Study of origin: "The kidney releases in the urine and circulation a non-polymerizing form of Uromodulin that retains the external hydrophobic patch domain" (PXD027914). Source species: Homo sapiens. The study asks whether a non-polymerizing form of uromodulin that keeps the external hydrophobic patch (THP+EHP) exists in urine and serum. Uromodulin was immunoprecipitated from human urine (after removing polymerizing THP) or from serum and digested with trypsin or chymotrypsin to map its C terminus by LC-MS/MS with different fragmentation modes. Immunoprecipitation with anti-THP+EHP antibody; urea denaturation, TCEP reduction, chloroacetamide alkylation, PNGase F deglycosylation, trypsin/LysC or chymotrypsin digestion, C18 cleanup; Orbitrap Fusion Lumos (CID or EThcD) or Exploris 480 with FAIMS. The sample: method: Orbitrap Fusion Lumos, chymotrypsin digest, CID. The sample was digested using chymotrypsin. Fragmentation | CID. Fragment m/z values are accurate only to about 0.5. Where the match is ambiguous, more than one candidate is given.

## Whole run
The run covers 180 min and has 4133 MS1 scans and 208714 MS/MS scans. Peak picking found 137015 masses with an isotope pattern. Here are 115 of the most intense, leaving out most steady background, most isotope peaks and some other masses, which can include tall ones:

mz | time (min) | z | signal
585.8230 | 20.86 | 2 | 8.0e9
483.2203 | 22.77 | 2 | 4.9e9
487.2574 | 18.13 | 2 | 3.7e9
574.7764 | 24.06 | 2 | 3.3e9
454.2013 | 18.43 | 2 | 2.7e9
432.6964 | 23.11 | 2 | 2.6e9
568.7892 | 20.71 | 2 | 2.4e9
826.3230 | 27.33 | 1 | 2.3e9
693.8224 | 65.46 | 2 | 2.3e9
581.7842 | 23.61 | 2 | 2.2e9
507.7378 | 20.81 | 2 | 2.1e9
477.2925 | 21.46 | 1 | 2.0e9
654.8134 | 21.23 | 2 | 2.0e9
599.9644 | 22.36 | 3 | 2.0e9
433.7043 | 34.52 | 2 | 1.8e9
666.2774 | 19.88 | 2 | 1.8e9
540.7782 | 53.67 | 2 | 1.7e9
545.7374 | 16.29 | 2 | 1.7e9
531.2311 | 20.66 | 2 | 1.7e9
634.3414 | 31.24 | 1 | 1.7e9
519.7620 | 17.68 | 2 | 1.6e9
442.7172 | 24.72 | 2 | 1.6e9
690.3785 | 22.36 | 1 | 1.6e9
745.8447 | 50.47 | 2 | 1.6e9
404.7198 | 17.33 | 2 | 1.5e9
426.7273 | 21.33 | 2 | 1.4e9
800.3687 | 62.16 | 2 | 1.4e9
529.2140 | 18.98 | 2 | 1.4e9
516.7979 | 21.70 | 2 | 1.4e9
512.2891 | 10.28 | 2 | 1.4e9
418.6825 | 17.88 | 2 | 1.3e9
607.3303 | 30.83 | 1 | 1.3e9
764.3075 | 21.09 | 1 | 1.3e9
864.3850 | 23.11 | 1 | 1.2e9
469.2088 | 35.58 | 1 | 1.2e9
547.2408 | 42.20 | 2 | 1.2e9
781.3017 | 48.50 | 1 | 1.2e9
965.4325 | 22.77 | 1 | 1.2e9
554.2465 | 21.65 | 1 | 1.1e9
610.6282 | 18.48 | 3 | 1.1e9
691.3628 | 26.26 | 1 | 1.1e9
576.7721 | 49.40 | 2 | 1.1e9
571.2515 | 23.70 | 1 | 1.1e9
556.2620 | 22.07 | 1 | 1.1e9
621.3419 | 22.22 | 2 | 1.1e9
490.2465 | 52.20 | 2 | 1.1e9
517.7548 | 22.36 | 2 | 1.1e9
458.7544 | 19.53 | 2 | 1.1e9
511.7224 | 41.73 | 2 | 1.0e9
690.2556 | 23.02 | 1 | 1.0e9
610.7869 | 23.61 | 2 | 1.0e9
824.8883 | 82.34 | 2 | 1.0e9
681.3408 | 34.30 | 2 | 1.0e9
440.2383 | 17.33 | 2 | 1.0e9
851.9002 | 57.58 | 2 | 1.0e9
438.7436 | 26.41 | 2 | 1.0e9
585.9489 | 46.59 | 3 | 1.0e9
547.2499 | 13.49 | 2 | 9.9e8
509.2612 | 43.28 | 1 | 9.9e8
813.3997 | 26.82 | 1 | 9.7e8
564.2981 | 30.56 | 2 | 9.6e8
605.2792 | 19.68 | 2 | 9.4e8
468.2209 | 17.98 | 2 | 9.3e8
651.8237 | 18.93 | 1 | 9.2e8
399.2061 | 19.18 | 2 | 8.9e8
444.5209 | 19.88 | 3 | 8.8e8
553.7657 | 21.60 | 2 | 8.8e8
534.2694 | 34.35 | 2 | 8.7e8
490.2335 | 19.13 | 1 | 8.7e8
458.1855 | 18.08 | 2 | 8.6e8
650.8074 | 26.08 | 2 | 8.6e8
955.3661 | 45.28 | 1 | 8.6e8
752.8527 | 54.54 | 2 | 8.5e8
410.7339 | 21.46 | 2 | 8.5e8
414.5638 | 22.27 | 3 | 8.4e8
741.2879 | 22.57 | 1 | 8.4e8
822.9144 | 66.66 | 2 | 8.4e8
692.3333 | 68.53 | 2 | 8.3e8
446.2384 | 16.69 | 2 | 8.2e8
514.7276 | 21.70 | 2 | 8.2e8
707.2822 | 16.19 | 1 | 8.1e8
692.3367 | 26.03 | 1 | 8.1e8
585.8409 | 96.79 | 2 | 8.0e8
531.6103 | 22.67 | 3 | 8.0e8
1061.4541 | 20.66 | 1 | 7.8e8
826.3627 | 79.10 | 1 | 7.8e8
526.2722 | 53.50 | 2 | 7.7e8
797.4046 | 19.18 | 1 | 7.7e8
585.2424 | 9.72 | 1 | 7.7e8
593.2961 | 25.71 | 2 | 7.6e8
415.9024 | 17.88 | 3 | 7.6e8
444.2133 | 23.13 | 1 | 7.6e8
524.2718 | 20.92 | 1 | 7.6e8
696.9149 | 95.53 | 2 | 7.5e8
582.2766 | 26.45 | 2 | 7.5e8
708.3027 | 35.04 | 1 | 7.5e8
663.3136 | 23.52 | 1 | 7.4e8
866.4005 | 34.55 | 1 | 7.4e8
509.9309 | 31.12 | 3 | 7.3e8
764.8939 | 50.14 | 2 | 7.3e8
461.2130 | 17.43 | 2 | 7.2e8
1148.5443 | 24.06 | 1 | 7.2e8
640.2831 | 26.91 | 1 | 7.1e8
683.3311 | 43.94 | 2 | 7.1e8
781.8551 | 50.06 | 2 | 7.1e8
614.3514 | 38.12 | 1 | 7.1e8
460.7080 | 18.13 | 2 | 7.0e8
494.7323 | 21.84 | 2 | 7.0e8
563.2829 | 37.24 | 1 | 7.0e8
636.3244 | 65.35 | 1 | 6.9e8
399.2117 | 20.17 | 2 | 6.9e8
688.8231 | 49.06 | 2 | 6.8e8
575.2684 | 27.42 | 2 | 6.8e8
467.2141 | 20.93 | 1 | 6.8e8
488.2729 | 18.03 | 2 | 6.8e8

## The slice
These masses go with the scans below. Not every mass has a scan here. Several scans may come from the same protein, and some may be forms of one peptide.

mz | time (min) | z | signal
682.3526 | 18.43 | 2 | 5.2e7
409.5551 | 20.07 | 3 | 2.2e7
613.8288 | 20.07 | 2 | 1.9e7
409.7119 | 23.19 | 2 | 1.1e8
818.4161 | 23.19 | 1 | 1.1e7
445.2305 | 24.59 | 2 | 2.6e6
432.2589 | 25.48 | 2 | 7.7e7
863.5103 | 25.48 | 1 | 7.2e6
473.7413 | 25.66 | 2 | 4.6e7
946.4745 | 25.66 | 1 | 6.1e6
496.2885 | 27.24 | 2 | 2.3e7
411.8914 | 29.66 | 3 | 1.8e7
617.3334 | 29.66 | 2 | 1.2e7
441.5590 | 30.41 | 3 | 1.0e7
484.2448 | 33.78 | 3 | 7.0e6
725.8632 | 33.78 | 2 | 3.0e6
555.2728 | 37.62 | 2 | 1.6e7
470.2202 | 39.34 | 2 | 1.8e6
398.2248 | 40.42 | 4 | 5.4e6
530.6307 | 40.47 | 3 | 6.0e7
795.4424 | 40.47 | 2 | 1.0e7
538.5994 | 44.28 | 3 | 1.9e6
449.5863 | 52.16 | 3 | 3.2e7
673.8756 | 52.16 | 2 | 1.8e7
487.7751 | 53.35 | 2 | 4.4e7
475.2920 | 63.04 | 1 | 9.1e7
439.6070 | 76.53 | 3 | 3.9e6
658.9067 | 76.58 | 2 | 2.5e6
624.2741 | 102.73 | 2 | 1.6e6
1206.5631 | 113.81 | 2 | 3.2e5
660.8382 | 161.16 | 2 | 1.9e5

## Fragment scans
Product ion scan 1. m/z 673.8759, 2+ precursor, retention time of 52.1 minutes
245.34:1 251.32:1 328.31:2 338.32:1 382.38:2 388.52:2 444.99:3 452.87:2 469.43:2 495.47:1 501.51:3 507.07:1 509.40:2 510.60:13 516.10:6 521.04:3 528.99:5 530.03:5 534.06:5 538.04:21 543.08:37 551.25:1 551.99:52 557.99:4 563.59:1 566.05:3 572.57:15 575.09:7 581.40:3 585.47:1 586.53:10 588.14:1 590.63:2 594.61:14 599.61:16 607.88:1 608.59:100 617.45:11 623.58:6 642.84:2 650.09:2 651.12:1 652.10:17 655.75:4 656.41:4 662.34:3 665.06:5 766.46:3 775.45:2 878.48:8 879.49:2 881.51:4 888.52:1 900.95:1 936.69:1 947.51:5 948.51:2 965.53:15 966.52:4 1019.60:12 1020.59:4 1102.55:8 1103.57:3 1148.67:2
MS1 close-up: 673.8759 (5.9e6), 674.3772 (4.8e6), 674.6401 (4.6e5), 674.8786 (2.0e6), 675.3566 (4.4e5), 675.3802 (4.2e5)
Best match: TPEPRPSLSHLL [99%]
Source protein: N-acetylmuramoyl-L-alanine amidase (PGLYRP2, Q96PD5)
Peaks accounted for:
382.38	y3
469.43	y4
766.46	y7
1019.60	y9
510.60	y9(2+)
575.09	y10(2+)
623.58	y11(2+)
328.31	b3
581.40	b5
878.48	b8
965.53	b9
1102.55	b10
551.99	b10(2+)
608.59	b11(2+)
947.51	b9-H2O
543.08	b10-H2O(2+)
665.06	p-H2O(2+)
879.49	b8 iso1
966.52	b9 iso1
1020.59	y9 iso1
1103.57	b10 iso1

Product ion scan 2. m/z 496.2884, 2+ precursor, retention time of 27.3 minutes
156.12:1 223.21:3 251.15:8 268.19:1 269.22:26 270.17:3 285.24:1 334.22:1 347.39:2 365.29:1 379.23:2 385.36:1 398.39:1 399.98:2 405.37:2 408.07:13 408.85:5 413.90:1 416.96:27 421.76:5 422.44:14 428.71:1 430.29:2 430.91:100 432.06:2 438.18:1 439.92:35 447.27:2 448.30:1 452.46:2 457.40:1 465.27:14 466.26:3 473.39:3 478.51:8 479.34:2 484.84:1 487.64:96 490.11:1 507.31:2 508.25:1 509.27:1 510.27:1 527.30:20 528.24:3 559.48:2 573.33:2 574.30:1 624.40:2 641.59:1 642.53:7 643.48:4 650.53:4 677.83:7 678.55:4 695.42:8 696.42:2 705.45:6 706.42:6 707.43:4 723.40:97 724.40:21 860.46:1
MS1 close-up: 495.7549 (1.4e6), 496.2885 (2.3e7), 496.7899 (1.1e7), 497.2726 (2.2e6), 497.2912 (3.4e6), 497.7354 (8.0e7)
Best match: QRLEPVHL [99%]
Source protein: N-acetylmuramoyl-L-alanine amidase (PGLYRP2, Q96PD5)
Peaks accounted for:
269.22	y2
465.27	y4
527.30	b4
723.40	b6
430.91	b7(2+)
251.15	y2-H2O
705.45	b6-H2O
706.42	b6-NH3
695.42	a6
487.64	p-H2O(2+)
466.26	y4 iso1
528.24	b4 iso1
724.40	b6 iso1

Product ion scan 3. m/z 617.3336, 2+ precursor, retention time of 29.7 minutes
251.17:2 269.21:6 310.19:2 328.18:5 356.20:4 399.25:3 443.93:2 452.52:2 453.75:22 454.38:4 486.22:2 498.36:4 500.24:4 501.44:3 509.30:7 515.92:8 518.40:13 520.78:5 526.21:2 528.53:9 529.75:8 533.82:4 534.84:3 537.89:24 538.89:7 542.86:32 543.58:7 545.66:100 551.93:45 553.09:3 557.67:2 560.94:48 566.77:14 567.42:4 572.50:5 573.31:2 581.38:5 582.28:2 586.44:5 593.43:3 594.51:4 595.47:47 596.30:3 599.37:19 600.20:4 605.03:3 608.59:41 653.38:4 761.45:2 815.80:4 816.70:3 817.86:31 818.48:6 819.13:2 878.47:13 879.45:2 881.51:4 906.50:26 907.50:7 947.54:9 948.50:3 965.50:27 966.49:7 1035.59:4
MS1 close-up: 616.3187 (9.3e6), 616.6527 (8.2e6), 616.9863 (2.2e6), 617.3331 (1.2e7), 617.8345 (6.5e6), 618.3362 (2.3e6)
Relative to scan 1, this peptide measures about 113.08 Da lighter. Recurring here: scan 1's b3, b5, b8, b9 and b10(2+). Moved by the same mass, divided by the ion's charge: that scan's y3 to 269.21 (y2 here), y4 to 356.20 (y3 here), y7 to 653.38 (y6 here), y9 to 906.50 (y8 here), y9(2+) to 453.75 (y8(2+) here).
Best match: TPEPRPSLSHL [99%]
Source protein: N-acetylmuramoyl-L-alanine amidase (PGLYRP2, Q96PD5)
Peaks accounted for:
269.21	y2
356.20	y3
653.38	y6
906.50	y8
453.75	y8(2+)
1035.59	y9
518.40	y9(2+)
566.77	y10(2+)
328.18	b3
581.38	b5
878.47	b8
965.50	b9
551.93	b10(2+)
251.17	y2-H2O
310.19	b3-H2O
947.54	b9-H2O
608.59	p-H2O(2+)
582.28	b5 iso1
879.45	b8 iso1
907.50	y8 iso1
966.49	b9 iso1

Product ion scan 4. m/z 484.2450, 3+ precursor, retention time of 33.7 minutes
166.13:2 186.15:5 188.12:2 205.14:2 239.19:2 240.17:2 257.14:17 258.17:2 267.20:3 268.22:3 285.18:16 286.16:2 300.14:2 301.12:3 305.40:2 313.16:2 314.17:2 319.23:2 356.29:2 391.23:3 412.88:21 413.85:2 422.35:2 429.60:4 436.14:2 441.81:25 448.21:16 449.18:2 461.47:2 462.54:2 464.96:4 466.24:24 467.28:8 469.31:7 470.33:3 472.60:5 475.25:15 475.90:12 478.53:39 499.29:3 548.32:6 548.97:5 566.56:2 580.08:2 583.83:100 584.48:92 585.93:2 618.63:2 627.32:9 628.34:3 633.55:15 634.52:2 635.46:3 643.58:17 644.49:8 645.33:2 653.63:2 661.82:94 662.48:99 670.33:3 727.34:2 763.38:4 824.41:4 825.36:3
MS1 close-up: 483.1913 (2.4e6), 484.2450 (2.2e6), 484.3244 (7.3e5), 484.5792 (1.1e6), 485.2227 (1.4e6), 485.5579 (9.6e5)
Best match: GAGVARDPGFRSNF [99%]
Source protein: N-acetylmuramoyl-L-alanine amidase (PGLYRP2, Q96PD5)
Peaks accounted for:
166.13	y1
670.33	y5
727.34	y6
824.41	y7
412.88	y7(2+)
548.32	y9(2+)
583.83	y10(2+)
633.55	y11(2+)
661.82	y12(2+)
441.81	y12(3+)
186.15	b3
285.18	b4
356.29	b5
627.32	b7
314.17	b7(2+)
464.96	b10(2+)
643.58	b13(2+)
267.20	b4-H2O
257.14	a4 or b6(2+)
478.53	p-H2O(3+)
628.34	b7 iso1
825.36	y7 iso1

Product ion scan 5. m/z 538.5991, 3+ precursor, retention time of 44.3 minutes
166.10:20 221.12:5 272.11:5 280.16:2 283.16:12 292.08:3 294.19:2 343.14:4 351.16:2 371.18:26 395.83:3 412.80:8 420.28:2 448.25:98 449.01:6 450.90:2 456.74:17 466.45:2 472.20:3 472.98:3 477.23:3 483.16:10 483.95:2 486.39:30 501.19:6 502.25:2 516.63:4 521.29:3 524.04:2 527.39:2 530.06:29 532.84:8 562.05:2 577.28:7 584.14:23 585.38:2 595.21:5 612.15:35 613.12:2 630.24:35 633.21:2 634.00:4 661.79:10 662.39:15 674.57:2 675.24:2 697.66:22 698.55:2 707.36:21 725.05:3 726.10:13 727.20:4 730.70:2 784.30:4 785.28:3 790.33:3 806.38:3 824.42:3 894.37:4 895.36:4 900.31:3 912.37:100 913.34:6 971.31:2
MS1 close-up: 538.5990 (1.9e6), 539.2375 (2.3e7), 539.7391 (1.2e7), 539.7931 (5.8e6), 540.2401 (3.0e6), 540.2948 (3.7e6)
Against scan 4, this peptide measures about 163.06 Da heavier. Recurring here: that scan's y1, y7, y7(2+), y10(2+) and y12(2+). Moved by the same mass, divided by the ion's charge: that scan's b4 to 448.25 (b5 here), b7 to 790.33 (b8 here), b7(2+) to 395.83 (b8(2+) here), b13(2+) to 725.05 (b14(2+) here).
Best match: YGAGVARDPGFRSNF [99%]
Source protein: N-acetylmuramoyl-L-alanine amidase (PGLYRP2, Q96PD5)
Peaks accounted for:
166.10	y1
824.42	y7
412.80	y7(2+)
584.14	y10(2+)
661.79	y12(2+)
697.66	y13(2+)
726.10	y14(2+)
221.12	b2
292.08	b3
448.25	b5
790.33	b8
395.83	b8(2+)
725.05	b14(2+)
501.19	b6-H2O
532.84	p-H2O(3+)
502.25	b6-H2O iso1

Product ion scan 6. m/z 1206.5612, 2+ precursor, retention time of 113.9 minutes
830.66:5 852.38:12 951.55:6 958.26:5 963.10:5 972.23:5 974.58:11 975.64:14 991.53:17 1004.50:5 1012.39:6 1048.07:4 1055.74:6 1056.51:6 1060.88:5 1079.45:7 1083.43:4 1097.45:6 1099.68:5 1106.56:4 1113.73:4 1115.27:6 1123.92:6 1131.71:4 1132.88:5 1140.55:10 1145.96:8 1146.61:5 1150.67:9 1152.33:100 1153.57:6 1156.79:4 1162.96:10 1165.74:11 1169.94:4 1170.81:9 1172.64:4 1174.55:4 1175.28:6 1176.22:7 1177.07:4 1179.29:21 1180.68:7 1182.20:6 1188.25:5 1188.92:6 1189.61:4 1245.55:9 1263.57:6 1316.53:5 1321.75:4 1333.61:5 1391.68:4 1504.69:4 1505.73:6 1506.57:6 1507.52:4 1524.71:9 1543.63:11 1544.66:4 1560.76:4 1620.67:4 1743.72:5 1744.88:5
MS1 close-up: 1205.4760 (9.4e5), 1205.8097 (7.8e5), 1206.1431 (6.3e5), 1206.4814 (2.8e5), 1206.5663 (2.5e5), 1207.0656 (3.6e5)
Best match: QLQC(+57.02)M(+15.99)SQEQLAQVAAN(+0.98)ATKEF [80%]; else something else [20%]
Source protein: N-acetylmuramoyl-L-alanine amidase (PGLYRP2, Q96PD5), if the peptide is right
Peaks accounted for:
852.38	y8
951.55	y9
1079.45	y10
1150.67	y11
1263.57	y12
1391.68	y13
1333.61	b11
1560.76	b13
1004.50	b8-NH3
1316.53	b11-NH3
1543.63	b13-NH3
1245.55	b10-NH3 or y12-H2O
1544.66	b13-NH3 iso1

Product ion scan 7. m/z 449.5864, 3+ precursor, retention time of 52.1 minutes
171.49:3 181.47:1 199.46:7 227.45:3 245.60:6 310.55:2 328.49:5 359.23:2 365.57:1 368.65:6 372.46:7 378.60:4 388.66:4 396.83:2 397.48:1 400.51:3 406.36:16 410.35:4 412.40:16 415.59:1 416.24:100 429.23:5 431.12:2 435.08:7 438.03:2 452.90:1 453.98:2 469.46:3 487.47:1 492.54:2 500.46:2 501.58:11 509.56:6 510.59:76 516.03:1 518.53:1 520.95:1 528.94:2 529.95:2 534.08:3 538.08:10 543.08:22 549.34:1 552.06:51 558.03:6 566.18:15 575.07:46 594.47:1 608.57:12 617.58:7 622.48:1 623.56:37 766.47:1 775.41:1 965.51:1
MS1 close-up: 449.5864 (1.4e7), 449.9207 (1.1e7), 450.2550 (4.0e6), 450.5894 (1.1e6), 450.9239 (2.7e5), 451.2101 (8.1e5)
Same neutral mass as scan 1, at another charge and at about the same time. Shared peaks include that scan's b3, b10(2+), b11(2+), y4, y9(2+), y10(2+) and y11(2+).
Best match: TPEPRPSLSHLL [99%]
Source protein: N-acetylmuramoyl-L-alanine amidase (PGLYRP2, Q96PD5)
Peaks accounted for:
245.60	y2
469.46	y4
510.59	y9(2+)
575.07	y10(2+)
623.56	y11(2+)
416.24	y11(3+)
199.46	b2
328.49	b3
552.06	b10(2+)
608.57	b11(2+)
406.36	b11(3+)
227.45	y2-H2O
501.58	y9-H2O(2+)
566.18	y10-H2O(2+)
431.12	b8-H2O(2+)
543.08	b10-H2O(2+)
171.49	a2

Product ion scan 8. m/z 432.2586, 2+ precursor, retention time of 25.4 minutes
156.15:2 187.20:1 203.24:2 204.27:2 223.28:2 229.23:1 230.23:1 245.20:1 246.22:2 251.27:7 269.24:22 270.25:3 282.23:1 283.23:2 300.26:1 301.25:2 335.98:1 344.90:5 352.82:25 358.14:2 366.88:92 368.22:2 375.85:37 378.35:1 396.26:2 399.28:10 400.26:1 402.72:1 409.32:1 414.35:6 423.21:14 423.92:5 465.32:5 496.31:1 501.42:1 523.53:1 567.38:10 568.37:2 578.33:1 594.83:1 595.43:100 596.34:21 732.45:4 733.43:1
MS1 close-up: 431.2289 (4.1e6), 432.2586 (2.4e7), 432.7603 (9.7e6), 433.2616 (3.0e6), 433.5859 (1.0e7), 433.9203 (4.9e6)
Relative to scan 2, this peptide measures about 128.06 Da lighter. Recurring here: scan 2's y2 and y4. Shifted by that mass, divided by the ion's charge: that scan's b4 to 399.28 (b3 here), b6 to 595.43 (b5 here), b7(2+) to 366.88 (b6(2+) here).
Best match: RLEPVHL [99%]
Source protein: N-acetylmuramoyl-L-alanine amidase (PGLYRP2, Q96PD5)
Peaks accounted for:
269.24	y2
368.22	y3
465.32	y4
270.25	b2
399.28	b3
595.43	b5
732.45	b6
366.88	b6(2+)
251.27	y2-H2O
567.38	a5
423.21	p-H2O(2+)
400.26	b3 iso1
596.34	b5 iso1
733.43	b6 iso1

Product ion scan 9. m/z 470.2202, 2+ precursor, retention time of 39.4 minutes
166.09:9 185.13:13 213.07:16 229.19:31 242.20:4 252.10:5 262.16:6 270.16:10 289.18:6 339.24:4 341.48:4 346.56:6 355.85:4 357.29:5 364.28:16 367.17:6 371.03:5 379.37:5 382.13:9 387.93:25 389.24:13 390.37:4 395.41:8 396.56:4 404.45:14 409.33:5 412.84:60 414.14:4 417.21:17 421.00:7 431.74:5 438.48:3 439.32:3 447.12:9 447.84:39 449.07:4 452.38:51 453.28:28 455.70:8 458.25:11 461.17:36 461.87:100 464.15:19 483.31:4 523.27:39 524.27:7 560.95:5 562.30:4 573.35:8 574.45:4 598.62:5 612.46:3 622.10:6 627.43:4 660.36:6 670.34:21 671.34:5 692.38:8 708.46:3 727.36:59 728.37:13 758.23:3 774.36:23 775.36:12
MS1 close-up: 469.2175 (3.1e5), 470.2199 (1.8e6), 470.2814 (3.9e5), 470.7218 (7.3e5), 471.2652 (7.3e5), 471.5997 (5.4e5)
Against scan 4, the neutral mass is about 511.29 Da lighter. The peaks in common include scan 4's y1, y5, y6 and y7(2+). Shifted by that mass, divided by the ion's charge: scan 4's b13(2+) to 387.93 (b7(2+) here).
Best match: DPGFRSNF [99%]
Source protein: N-acetylmuramoyl-L-alanine amidase (PGLYRP2, Q96PD5)
Peaks accounted for:
166.09	y1
367.17	y3
523.27	y4
670.34	y5
727.36	y6
364.28	y6(2+)
412.84	y7(2+)
213.07	b2
270.16	b3
417.21	b4
573.35	b5
660.36	b6
774.36	b7
387.93	b7(2+)
252.10	b3-H2O
185.13	a2
242.20	a3
389.24	a4
461.17	p-H2O(2+)
524.27	y4 iso1
574.45	b5 iso1
671.34	y5 iso1
728.37	y6 iso1
775.36	b7 iso1

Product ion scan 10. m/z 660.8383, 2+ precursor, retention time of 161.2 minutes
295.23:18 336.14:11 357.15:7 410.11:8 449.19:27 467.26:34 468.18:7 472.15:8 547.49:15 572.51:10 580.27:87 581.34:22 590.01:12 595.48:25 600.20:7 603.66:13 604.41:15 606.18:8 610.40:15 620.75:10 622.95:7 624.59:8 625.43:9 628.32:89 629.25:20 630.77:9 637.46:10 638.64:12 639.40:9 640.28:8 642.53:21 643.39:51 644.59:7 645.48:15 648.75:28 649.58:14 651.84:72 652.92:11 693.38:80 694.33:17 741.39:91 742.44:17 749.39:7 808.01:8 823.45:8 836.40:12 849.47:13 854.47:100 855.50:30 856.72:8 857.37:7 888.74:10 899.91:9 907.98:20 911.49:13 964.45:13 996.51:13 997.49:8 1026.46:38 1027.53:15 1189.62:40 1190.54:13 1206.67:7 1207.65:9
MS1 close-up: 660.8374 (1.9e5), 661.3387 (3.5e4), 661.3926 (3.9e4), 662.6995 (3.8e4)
Best match: N(+0.98)GALDGVILGDYL [95%]
Source protein: N-acetylmuramoyl-L-alanine amidase (PGLYRP2, Q96PD5)
Peaks accounted for:
295.23	y2
410.11	y3
467.26	y4
580.27	y5
693.38	y6
849.47	y8
964.45	y9
357.15	b4
472.15	b5
628.32	b7
741.39	b8
854.47	b9
911.49	b10
1026.46	b11
1189.62	b12
449.19	y4-H2O
836.40	b9-H2O
651.84	p-H2O(2+)
468.18	y4 iso1
581.34	y5 iso1
629.25	b7 iso1
694.33	y6 iso1
742.44	b8 iso1
855.50	b9 iso1
1027.53	b11 iso1
1190.54	b12 iso1

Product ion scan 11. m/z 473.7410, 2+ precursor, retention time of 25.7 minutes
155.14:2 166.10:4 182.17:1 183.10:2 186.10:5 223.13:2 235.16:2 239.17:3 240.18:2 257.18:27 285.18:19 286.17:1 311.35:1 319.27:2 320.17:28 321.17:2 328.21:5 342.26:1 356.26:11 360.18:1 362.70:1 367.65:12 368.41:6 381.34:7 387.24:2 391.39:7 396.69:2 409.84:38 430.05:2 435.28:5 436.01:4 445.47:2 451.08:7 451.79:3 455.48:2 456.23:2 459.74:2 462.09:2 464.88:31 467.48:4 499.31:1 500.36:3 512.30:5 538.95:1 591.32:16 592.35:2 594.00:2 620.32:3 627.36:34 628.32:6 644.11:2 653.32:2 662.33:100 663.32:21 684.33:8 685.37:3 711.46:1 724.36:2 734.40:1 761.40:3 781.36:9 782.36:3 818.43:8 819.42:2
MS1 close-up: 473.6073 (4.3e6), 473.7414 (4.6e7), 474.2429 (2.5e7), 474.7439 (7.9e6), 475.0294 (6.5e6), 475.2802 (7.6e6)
Against scan 4, the neutral mass is about 504.25 Da lighter. The peaks in common include scan 4's b3, b4, b5, b7 and y1. Moved by the same mass, divided by the ion's charge: that scan's y6 to 223.13 (y2 here), y7 to 320.17 (y3 here), y11(2+) to 381.34 (y7(2+) here), y12(2+) to 409.84 (y8(2+) here).
Best match: GAGVARDPGF [99%]
Source protein: N-acetylmuramoyl-L-alanine amidase (PGLYRP2, Q96PD5)
Peaks accounted for:
166.10	y1
223.13	y2
320.17	y3
435.28	y4
591.32	y5
662.33	y6
761.40	y7
381.34	y7(2+)
818.43	y8
409.84	y8(2+)
186.10	b3
285.18	b4
356.26	b5
512.30	b6
627.36	b7
724.36	b8
781.36	b9
257.18	a4
328.21	a5
464.88	p-H2O(2+)
592.35	y5 iso1
628.32	b7 iso1
663.32	y6 iso1
782.36	b9 iso1
819.42	y8 iso1

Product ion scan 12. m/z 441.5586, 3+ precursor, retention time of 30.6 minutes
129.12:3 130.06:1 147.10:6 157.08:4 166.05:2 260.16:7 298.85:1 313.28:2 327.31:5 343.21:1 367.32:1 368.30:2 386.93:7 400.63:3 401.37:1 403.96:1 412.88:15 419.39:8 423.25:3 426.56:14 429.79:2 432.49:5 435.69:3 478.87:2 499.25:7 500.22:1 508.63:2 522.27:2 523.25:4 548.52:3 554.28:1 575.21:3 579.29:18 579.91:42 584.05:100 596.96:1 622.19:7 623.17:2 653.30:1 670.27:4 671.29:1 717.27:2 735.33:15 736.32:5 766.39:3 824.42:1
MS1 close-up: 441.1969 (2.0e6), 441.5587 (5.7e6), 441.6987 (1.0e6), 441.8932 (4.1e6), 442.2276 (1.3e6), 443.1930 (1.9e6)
Relative to scan 4, the neutral mass is about 128.06 Da lighter. The peaks in common include that scan's y1, y5, y7(2+), y9(2+) and y10(2+). Moved by the same mass, divided by the ion's charge: scan 4's b4 to 157.08 (b2 here), b7 to 499.25 (b5 here), b10(2+) to 400.63 (b8(2+) here), b13(2+) to 579.29 (b11(2+) here).
Best match: GVARDPGFRSNF [99%]
Source protein: N-acetylmuramoyl-L-alanine amidase (PGLYRP2, Q96PD5)
Peaks accounted for:
166.05	y1
523.25	y4
670.27	y5
412.88	y7(2+)
548.52	y9(2+)
584.05	y10(2+)
157.08	b2
499.25	b5
327.31	b7(2+)
400.63	b8(2+)
478.87	b9(2+)
579.29	b11(2+)
129.12	a2
435.69	p-H2O(3+)
500.22	b5 iso1
671.29	y5 iso1

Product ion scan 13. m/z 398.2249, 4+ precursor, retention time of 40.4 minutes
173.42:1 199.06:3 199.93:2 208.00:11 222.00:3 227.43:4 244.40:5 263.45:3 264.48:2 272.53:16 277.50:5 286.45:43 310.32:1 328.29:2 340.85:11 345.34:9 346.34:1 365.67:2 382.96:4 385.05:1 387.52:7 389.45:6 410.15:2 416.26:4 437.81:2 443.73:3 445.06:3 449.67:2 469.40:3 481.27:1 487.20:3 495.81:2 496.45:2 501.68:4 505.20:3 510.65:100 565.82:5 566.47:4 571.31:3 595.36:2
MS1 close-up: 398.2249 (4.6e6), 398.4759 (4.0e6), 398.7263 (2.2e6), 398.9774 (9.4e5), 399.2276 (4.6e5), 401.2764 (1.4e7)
Relative to scan 7, the neutral mass is about 243.13 Da heavier. Shared peaks include that scan's y4 and y9(2+). Shifted by that mass: scan 7's b3 to 571.31 (b5 here).
Best match: SRTPEPRPSLSHLL [99%]
Source protein: N-acetylmuramoyl-L-alanine amidase (PGLYRP2, Q96PD5)
Peaks accounted for:
469.40	y4
510.65	y9(2+)
340.85	y9(3+)
345.34	b3
571.31	b5
286.45	b5(2+)
328.29	b3-NH3

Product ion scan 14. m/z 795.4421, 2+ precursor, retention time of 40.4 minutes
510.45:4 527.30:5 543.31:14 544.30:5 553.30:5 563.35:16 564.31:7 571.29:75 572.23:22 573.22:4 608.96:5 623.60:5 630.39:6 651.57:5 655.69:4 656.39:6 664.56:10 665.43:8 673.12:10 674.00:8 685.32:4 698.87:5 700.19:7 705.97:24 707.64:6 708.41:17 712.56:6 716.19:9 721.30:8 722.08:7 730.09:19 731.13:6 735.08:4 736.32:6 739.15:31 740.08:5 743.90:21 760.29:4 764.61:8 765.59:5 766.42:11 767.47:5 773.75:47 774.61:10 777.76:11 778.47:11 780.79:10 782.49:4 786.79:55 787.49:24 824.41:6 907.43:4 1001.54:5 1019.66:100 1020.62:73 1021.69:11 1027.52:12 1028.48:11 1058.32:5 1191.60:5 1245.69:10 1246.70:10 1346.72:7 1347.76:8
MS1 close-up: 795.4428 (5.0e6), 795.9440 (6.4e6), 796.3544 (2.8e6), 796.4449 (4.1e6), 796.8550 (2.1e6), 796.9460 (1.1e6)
Compared with scan 7, this peptide measures about 243.13 Da heavier. The peaks in common include that scan's y9(2+) and y11(2+). Shifted by that mass, divided by the ion's charge: scan 7's b3 to 571.29 (b5 here), b11(2+) to 730.09 (b13(2+) here).
Best match: SRTPEPRPSLSHLL [90%]
Source protein: N-acetylmuramoyl-L-alanine amidase (PGLYRP2, Q96PD5)
Peaks accounted for:
766.42	y7
1019.66	y9
510.45	y9(2+)
1245.69	y11
623.60	y11(2+)
1346.72	y12
571.29	b5
824.41	b7
730.09	b13(2+)
1001.54	y9-H2O
553.30	b5-H2O
1191.60	b11-NH3
543.31	a5
786.79	p-H2O(2+)
572.23	b5 iso1
767.47	y7 iso1
1020.62	y9 iso1
1246.70	y11 iso1

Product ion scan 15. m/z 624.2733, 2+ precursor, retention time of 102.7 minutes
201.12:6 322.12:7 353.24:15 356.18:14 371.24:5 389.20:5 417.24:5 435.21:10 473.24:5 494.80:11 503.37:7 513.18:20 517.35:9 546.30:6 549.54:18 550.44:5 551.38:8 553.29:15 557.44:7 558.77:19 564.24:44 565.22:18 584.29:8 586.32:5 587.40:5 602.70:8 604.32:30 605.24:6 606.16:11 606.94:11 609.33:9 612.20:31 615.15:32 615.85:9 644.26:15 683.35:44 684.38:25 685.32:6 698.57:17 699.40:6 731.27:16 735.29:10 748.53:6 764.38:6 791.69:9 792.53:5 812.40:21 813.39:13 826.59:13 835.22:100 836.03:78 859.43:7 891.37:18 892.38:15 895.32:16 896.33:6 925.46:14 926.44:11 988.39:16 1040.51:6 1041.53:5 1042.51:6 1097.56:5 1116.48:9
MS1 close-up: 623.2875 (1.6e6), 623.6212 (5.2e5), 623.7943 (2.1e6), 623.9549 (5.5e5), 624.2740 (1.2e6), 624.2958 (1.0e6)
Best match: (-17.03)-QLQC(+57.02)MSQEQL [99%]
Source protein: N-acetylmuramoyl-L-alanine amidase (PGLYRP2, Q96PD5)
Peaks accounted for:
389.20	y3
517.35	y4
604.32	y5
735.29	y6
895.32	y7
353.24	b3
513.18	b4
644.26	b5
731.27	b6
859.43	b7
988.39	b8
1116.48	b9
371.24	y3-H2O
586.32	y5-H2O
615.15	p-H2O(2+)
605.24	y5 iso1
896.33	y7 iso1

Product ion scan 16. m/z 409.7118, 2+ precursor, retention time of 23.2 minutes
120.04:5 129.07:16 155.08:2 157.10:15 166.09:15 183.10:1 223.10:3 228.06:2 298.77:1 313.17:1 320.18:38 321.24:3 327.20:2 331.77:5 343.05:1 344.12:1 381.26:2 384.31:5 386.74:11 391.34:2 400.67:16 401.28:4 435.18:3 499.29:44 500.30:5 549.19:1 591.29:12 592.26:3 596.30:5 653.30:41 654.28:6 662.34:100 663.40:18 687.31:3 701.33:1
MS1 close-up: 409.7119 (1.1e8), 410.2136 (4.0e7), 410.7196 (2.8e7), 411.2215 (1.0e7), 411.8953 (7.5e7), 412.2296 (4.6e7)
Compared with scan 11, the neutral mass is about 128.06 Da lighter. Shared peaks include scan 11's y1, y2, y3, y4, y5, y6 and y7(2+). Moved by the same mass: scan 11's b4 to 157.10 (b2 here), b5 to 228.06 (b3 here), b6 to 384.31 (b4 here), b7 to 499.29 (b5 here), b8 to 596.30 (b6 here).
Best match: GVARDPGF [99%]
Source protein: N-acetylmuramoyl-L-alanine amidase (PGLYRP2, Q96PD5)
Peaks accounted for:
166.09	y1
223.10	y2
320.18	y3
435.18	y4
591.29	y5
662.34	y6
331.77	y6(2+)
381.26	y7(2+)
157.10	b2
228.06	b3
384.31	b4
499.29	b5
596.30	b6
653.30	b7
327.20	b7(2+)
129.07	a2
400.67	p-H2O(2+)
120.04	F immonium
500.30	b5 iso1
592.26	y5 iso1
654.28	b7 iso1
663.40	y6 iso1

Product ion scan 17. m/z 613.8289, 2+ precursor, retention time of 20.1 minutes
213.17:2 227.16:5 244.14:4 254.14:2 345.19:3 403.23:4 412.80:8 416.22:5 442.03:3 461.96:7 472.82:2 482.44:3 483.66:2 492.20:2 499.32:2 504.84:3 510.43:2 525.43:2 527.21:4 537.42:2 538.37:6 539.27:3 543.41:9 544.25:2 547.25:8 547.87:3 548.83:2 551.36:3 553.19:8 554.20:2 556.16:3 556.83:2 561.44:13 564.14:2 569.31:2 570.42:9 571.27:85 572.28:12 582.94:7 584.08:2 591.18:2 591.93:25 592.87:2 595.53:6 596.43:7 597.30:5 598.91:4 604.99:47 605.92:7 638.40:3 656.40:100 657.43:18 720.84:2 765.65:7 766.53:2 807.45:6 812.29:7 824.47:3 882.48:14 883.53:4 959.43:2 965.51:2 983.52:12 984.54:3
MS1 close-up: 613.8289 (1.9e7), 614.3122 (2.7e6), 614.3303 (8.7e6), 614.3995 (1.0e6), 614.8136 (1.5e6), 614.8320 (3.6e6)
Against scan 14, the neutral mass is about 363.23 Da lighter. Shared peaks include that scan's b5 and b7. Shifted by that mass: that scan's y7 to 403.23 (y4 here), y9 to 656.40 (y6 here), y11 to 882.48 (y8 here), y12 to 983.52 (y9 here).
Best match: SRTPEPRPSLS [99%]
Source protein: N-acetylmuramoyl-L-alanine amidase (PGLYRP2, Q96PD5)
Peaks accounted for:
403.23	y4
656.40	y6
882.48	y8
983.52	y9
570.42	y10(2+)
244.14	b2
345.19	b3
571.27	b5
824.47	b7
638.40	y6-H2O
227.16	b2-NH3
553.19	b5-H2O
807.45	b7-NH3
543.41	a5
561.44	b10(2+) or y10-H2O(2+)
604.99	p-H2O(2+)
572.28	b5 iso1
657.43	y6 iso1
883.53	y8 iso1
984.54	y9 iso1

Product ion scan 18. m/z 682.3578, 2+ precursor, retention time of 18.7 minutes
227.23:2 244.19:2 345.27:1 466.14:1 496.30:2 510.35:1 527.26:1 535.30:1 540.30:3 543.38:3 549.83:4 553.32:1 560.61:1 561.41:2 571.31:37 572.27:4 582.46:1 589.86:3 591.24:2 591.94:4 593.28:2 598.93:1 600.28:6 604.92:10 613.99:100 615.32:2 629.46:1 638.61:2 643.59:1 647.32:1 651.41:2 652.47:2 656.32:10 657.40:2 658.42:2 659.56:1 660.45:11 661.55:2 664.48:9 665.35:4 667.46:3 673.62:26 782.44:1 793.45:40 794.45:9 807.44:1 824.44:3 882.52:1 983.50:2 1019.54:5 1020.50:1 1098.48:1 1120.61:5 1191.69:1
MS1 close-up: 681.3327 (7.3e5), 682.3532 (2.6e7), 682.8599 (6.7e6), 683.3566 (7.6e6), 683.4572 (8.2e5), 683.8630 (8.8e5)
Compared with scan 17, this peptide measures about 137.06 Da heavier. Shared peaks include that scan's b5 and b7. Shifted by that mass: that scan's y4 to 540.30 (y5 here), y6 to 793.45 (y7 here), y8 to 1019.54 (y9 here), y9 to 1120.61 (y10 here).
Best match: SRTPEPRPSLSH [99%]
Source protein: N-acetylmuramoyl-L-alanine amidase (PGLYRP2, Q96PD5)
Peaks accounted for:
540.30	y5
793.45	y7
1019.54	y9
1120.61	y10
571.31	b5
824.44	b7
604.92	b11(2+)
651.41	b6-NH3
543.38	a5
673.62	p-H2O(2+)
572.27	b5 iso1
794.45	y7 iso1
1020.50	y9 iso1

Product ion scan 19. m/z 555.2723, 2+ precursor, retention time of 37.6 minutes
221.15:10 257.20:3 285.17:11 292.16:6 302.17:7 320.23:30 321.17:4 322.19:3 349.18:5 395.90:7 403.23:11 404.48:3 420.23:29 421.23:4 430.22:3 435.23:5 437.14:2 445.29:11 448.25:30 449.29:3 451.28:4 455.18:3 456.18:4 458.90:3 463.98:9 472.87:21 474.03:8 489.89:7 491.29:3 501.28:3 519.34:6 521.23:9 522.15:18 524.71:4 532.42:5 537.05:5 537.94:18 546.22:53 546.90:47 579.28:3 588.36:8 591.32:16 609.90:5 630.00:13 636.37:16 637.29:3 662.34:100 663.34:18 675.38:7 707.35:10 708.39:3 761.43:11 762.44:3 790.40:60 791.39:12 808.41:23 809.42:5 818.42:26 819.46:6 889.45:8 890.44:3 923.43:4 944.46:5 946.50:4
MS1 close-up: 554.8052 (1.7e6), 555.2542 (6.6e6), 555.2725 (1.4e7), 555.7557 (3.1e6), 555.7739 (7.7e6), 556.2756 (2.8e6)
Relative to scan 11, this peptide measures about 163.06 Da heavier. The peaks in common include scan 11's y3, y4, y5, y6, y7 and y8. Moved by the same mass: that scan's b3 to 349.18 (b4 here), b4 to 448.25 (b5 here), b5 to 519.34 (b6 here), b6 to 675.38 (b7 here), b7 to 790.40 (b8 here).
Best match: YGAGVARDPGF [99%]
Source protein: N-acetylmuramoyl-L-alanine amidase (PGLYRP2, Q96PD5)
Peaks accounted for:
320.23	y3
435.23	y4
591.32	y5
662.34	y6
761.43	y7
818.42	y8
889.45	y9
445.29	y9(2+)
946.50	y10
221.15	b2
292.16	b3
349.18	b4
448.25	b5
519.34	b6
675.38	b7
790.40	b8
944.46	b10
472.87	b10(2+)
302.17	y3-H2O
430.22	b5-H2O
501.28	b6-H2O
420.23	a5
491.29	a6
546.22	p-H2O(2+)
449.29	b5 iso1
663.34	y6 iso1
791.39	b8 iso1
819.46	y8 iso1
890.44	y9 iso1

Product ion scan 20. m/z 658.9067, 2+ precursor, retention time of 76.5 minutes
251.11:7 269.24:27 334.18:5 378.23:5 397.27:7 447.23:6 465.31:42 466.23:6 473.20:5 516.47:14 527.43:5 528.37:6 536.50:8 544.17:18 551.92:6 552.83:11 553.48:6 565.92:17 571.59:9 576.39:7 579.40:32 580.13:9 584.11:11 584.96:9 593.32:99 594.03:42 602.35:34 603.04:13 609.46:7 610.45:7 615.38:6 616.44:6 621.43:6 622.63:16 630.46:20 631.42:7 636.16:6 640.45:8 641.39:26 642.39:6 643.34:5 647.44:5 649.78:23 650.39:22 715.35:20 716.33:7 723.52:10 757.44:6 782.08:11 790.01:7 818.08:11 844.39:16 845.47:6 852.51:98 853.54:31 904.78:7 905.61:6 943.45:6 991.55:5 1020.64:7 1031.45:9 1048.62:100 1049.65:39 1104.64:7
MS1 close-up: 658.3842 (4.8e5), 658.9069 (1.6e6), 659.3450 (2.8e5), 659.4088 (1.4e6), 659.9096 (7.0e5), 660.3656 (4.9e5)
Against scan 2, the neutral mass is about 325.24 Da heavier. Recurring here: that scan's y2 and y4. Moved by the same mass: scan 2's b4 to 852.51 (b7 here), b6 to 1048.62 (b9 here).
Best match: VLLQRLEPVHL [99%]
Source protein: N-acetylmuramoyl-L-alanine amidase (PGLYRP2, Q96PD5)
Peaks accounted for:
269.24	y2
465.31	y4
991.55	y8
1104.64	y9
552.83	y9(2+)
609.46	y10(2+)
723.52	b6
852.51	b7
1048.62	b9
251.11	y2-H2O
447.23	y4-H2O
576.39	y5-H2O
1020.64	a9
593.32	b10(2+) or b5-NH3
649.78	p-H2O(2+)
466.23	y4 iso1
853.54	b7 iso1
1049.65	b9 iso1

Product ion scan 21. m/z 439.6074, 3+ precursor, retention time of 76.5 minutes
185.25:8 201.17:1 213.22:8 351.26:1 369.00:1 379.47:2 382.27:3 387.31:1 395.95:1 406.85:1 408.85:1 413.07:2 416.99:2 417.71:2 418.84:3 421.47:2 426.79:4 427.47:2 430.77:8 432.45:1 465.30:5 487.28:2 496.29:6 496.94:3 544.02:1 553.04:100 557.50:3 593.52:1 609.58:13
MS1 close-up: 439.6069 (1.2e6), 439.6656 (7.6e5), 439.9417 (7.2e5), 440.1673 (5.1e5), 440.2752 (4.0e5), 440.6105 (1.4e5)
The same neutral mass as scan 20, in a different charge state and at about the same time. Recurring here: that scan's y4, y9(2+) and y10(2+).
Best match: VLLQRLEPVHL [99%]
Source protein: N-acetylmuramoyl-L-alanine amidase (PGLYRP2, Q96PD5)
Peaks accounted for:
465.30	y4
496.29	y8(2+)
553.04	y9(2+)
609.58	y10(2+)
213.22	b2
426.79	b7(2+)
185.25	a2

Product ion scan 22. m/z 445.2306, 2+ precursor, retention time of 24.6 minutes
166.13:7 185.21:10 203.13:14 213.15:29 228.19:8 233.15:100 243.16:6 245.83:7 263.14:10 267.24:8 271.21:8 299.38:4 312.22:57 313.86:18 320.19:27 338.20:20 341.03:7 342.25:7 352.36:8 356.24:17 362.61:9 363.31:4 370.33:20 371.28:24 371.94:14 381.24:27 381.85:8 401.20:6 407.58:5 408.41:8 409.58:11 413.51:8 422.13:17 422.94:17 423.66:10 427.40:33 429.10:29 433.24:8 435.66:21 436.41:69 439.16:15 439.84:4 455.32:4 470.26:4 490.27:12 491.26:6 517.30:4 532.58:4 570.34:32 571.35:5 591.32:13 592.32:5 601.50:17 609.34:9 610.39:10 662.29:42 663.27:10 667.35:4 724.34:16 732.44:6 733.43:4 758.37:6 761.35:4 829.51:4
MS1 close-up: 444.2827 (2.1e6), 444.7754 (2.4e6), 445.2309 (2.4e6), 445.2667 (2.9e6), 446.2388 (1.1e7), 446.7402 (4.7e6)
Compared with scan 11, the neutral mass is about 57.02 Da lighter. The peaks in common include scan 11's y1, y3, y5, y6, y7 and y7(2+). Shifted by that mass: scan 11's b4 to 228.19 (b3 here), b6 to 455.32 (b5 here), b7 to 570.34 (b6 here), b8 to 667.35 (b7 here), b9 to 724.34 (b8 here).
Best match: AGVARDPGF [99%]
Source protein: N-acetylmuramoyl-L-alanine amidase (PGLYRP2, Q96PD5)
Peaks accounted for:
166.13	y1
320.19	y3
591.32	y5
662.29	y6
761.35	y7
381.24	y7(2+)
228.19	b3
455.32	b5
570.34	b6
667.35	b7
724.34	b8
271.21	a4
436.41	p-H2O(2+)
571.35	b6 iso1
592.32	y5 iso1
663.27	y6 iso1

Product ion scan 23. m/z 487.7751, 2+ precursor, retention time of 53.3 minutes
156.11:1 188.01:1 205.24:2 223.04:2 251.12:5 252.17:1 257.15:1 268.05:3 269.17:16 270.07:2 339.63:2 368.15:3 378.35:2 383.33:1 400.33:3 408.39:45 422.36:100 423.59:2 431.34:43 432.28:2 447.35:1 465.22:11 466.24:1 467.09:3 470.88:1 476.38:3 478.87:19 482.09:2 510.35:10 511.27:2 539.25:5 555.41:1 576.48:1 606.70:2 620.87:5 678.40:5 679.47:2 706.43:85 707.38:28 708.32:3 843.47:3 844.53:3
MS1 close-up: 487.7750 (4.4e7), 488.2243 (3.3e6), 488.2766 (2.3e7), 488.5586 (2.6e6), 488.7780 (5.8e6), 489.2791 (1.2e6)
Relative to scan 2, this peptide measures about 17.03 Da lighter. Shared peaks include scan 2's y2 and y4. Shifted by that mass, divided by the ion's charge: that scan's b4 to 510.35, b6 to 706.43, b7(2+) to 422.36.
Best match: (-17.03)-QRLEPVHL [99%]
Source protein: N-acetylmuramoyl-L-alanine amidase (PGLYRP2, Q96PD5)
Peaks accounted for:
269.17	y2
368.15	y3
465.22	y4
268.05	b2
510.35	b4
706.43	b6
843.47	b7
422.36	b7(2+)
678.40	a6
478.87	p-H2O(2+)
466.24	y4 iso1
511.27	b4 iso1

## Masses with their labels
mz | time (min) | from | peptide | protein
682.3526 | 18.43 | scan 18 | SRTPEPRPSLSH | PGLYRP2
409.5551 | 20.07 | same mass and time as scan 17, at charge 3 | SRTPEPRPSLS | PGLYRP2
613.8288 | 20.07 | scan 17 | SRTPEPRPSLS | PGLYRP2
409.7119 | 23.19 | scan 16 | GVARDPGF | PGLYRP2
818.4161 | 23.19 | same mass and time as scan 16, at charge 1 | GVARDPGF | PGLYRP2
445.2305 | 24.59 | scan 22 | AGVARDPGF | PGLYRP2
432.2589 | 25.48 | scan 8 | RLEPVHL | PGLYRP2
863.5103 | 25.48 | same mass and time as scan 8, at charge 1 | RLEPVHL | PGLYRP2
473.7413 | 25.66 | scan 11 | GAGVARDPGF | PGLYRP2
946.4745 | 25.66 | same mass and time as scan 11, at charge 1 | GAGVARDPGF | PGLYRP2
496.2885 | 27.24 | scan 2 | QRLEPVHL | PGLYRP2
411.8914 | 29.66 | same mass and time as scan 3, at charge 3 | TPEPRPSLSHL | PGLYRP2
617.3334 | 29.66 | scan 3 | TPEPRPSLSHL | PGLYRP2
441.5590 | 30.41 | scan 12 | GVARDPGFRSNF | PGLYRP2
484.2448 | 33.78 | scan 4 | GAGVARDPGFRSNF | PGLYRP2
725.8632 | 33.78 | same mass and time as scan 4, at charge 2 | GAGVARDPGFRSNF | PGLYRP2
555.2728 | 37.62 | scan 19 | YGAGVARDPGF | PGLYRP2
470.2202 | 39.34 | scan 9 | DPGFRSNF | PGLYRP2
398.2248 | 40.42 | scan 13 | SRTPEPRPSLSHLL | PGLYRP2
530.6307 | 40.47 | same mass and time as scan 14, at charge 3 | SRTPEPRPSLSHLL | PGLYRP2
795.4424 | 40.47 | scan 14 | SRTPEPRPSLSHLL | PGLYRP2
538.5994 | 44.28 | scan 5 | YGAGVARDPGFRSNF | PGLYRP2
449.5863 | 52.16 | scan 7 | TPEPRPSLSHLL | PGLYRP2
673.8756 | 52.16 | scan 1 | TPEPRPSLSHLL | PGLYRP2
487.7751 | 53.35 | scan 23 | (-17.03)-QRLEPVHL | PGLYRP2
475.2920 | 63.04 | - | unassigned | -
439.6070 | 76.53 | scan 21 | VLLQRLEPVHL | PGLYRP2
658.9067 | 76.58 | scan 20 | VLLQRLEPVHL | PGLYRP2
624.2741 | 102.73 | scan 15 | (-17.03)-QLQC(+57.02)MSQEQL | PGLYRP2
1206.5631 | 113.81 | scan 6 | QLQC(+57.02)M(+15.99)SQEQLAQVAAN(+0.98)ATKEF (uncertain) | PGLYRP2, if the peptide is right
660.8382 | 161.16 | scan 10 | N(+0.98)GALDGVILGDYL | PGLYRP2

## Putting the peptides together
- Scans 1, 2, 3, 4, 5, 7, 8, 9, 10, 11, 12, 13, 14, 15, 16, 17, 18, 19, 20, 21, 22 and 23: 18 peptides of N-acetylmuramoyl-L-alanine amidase (PGLYRP2, Q96PD5). These scans cover residues 274-300, 304-318 and 341-361 of its 576 residues. Scan 6 may belong here too.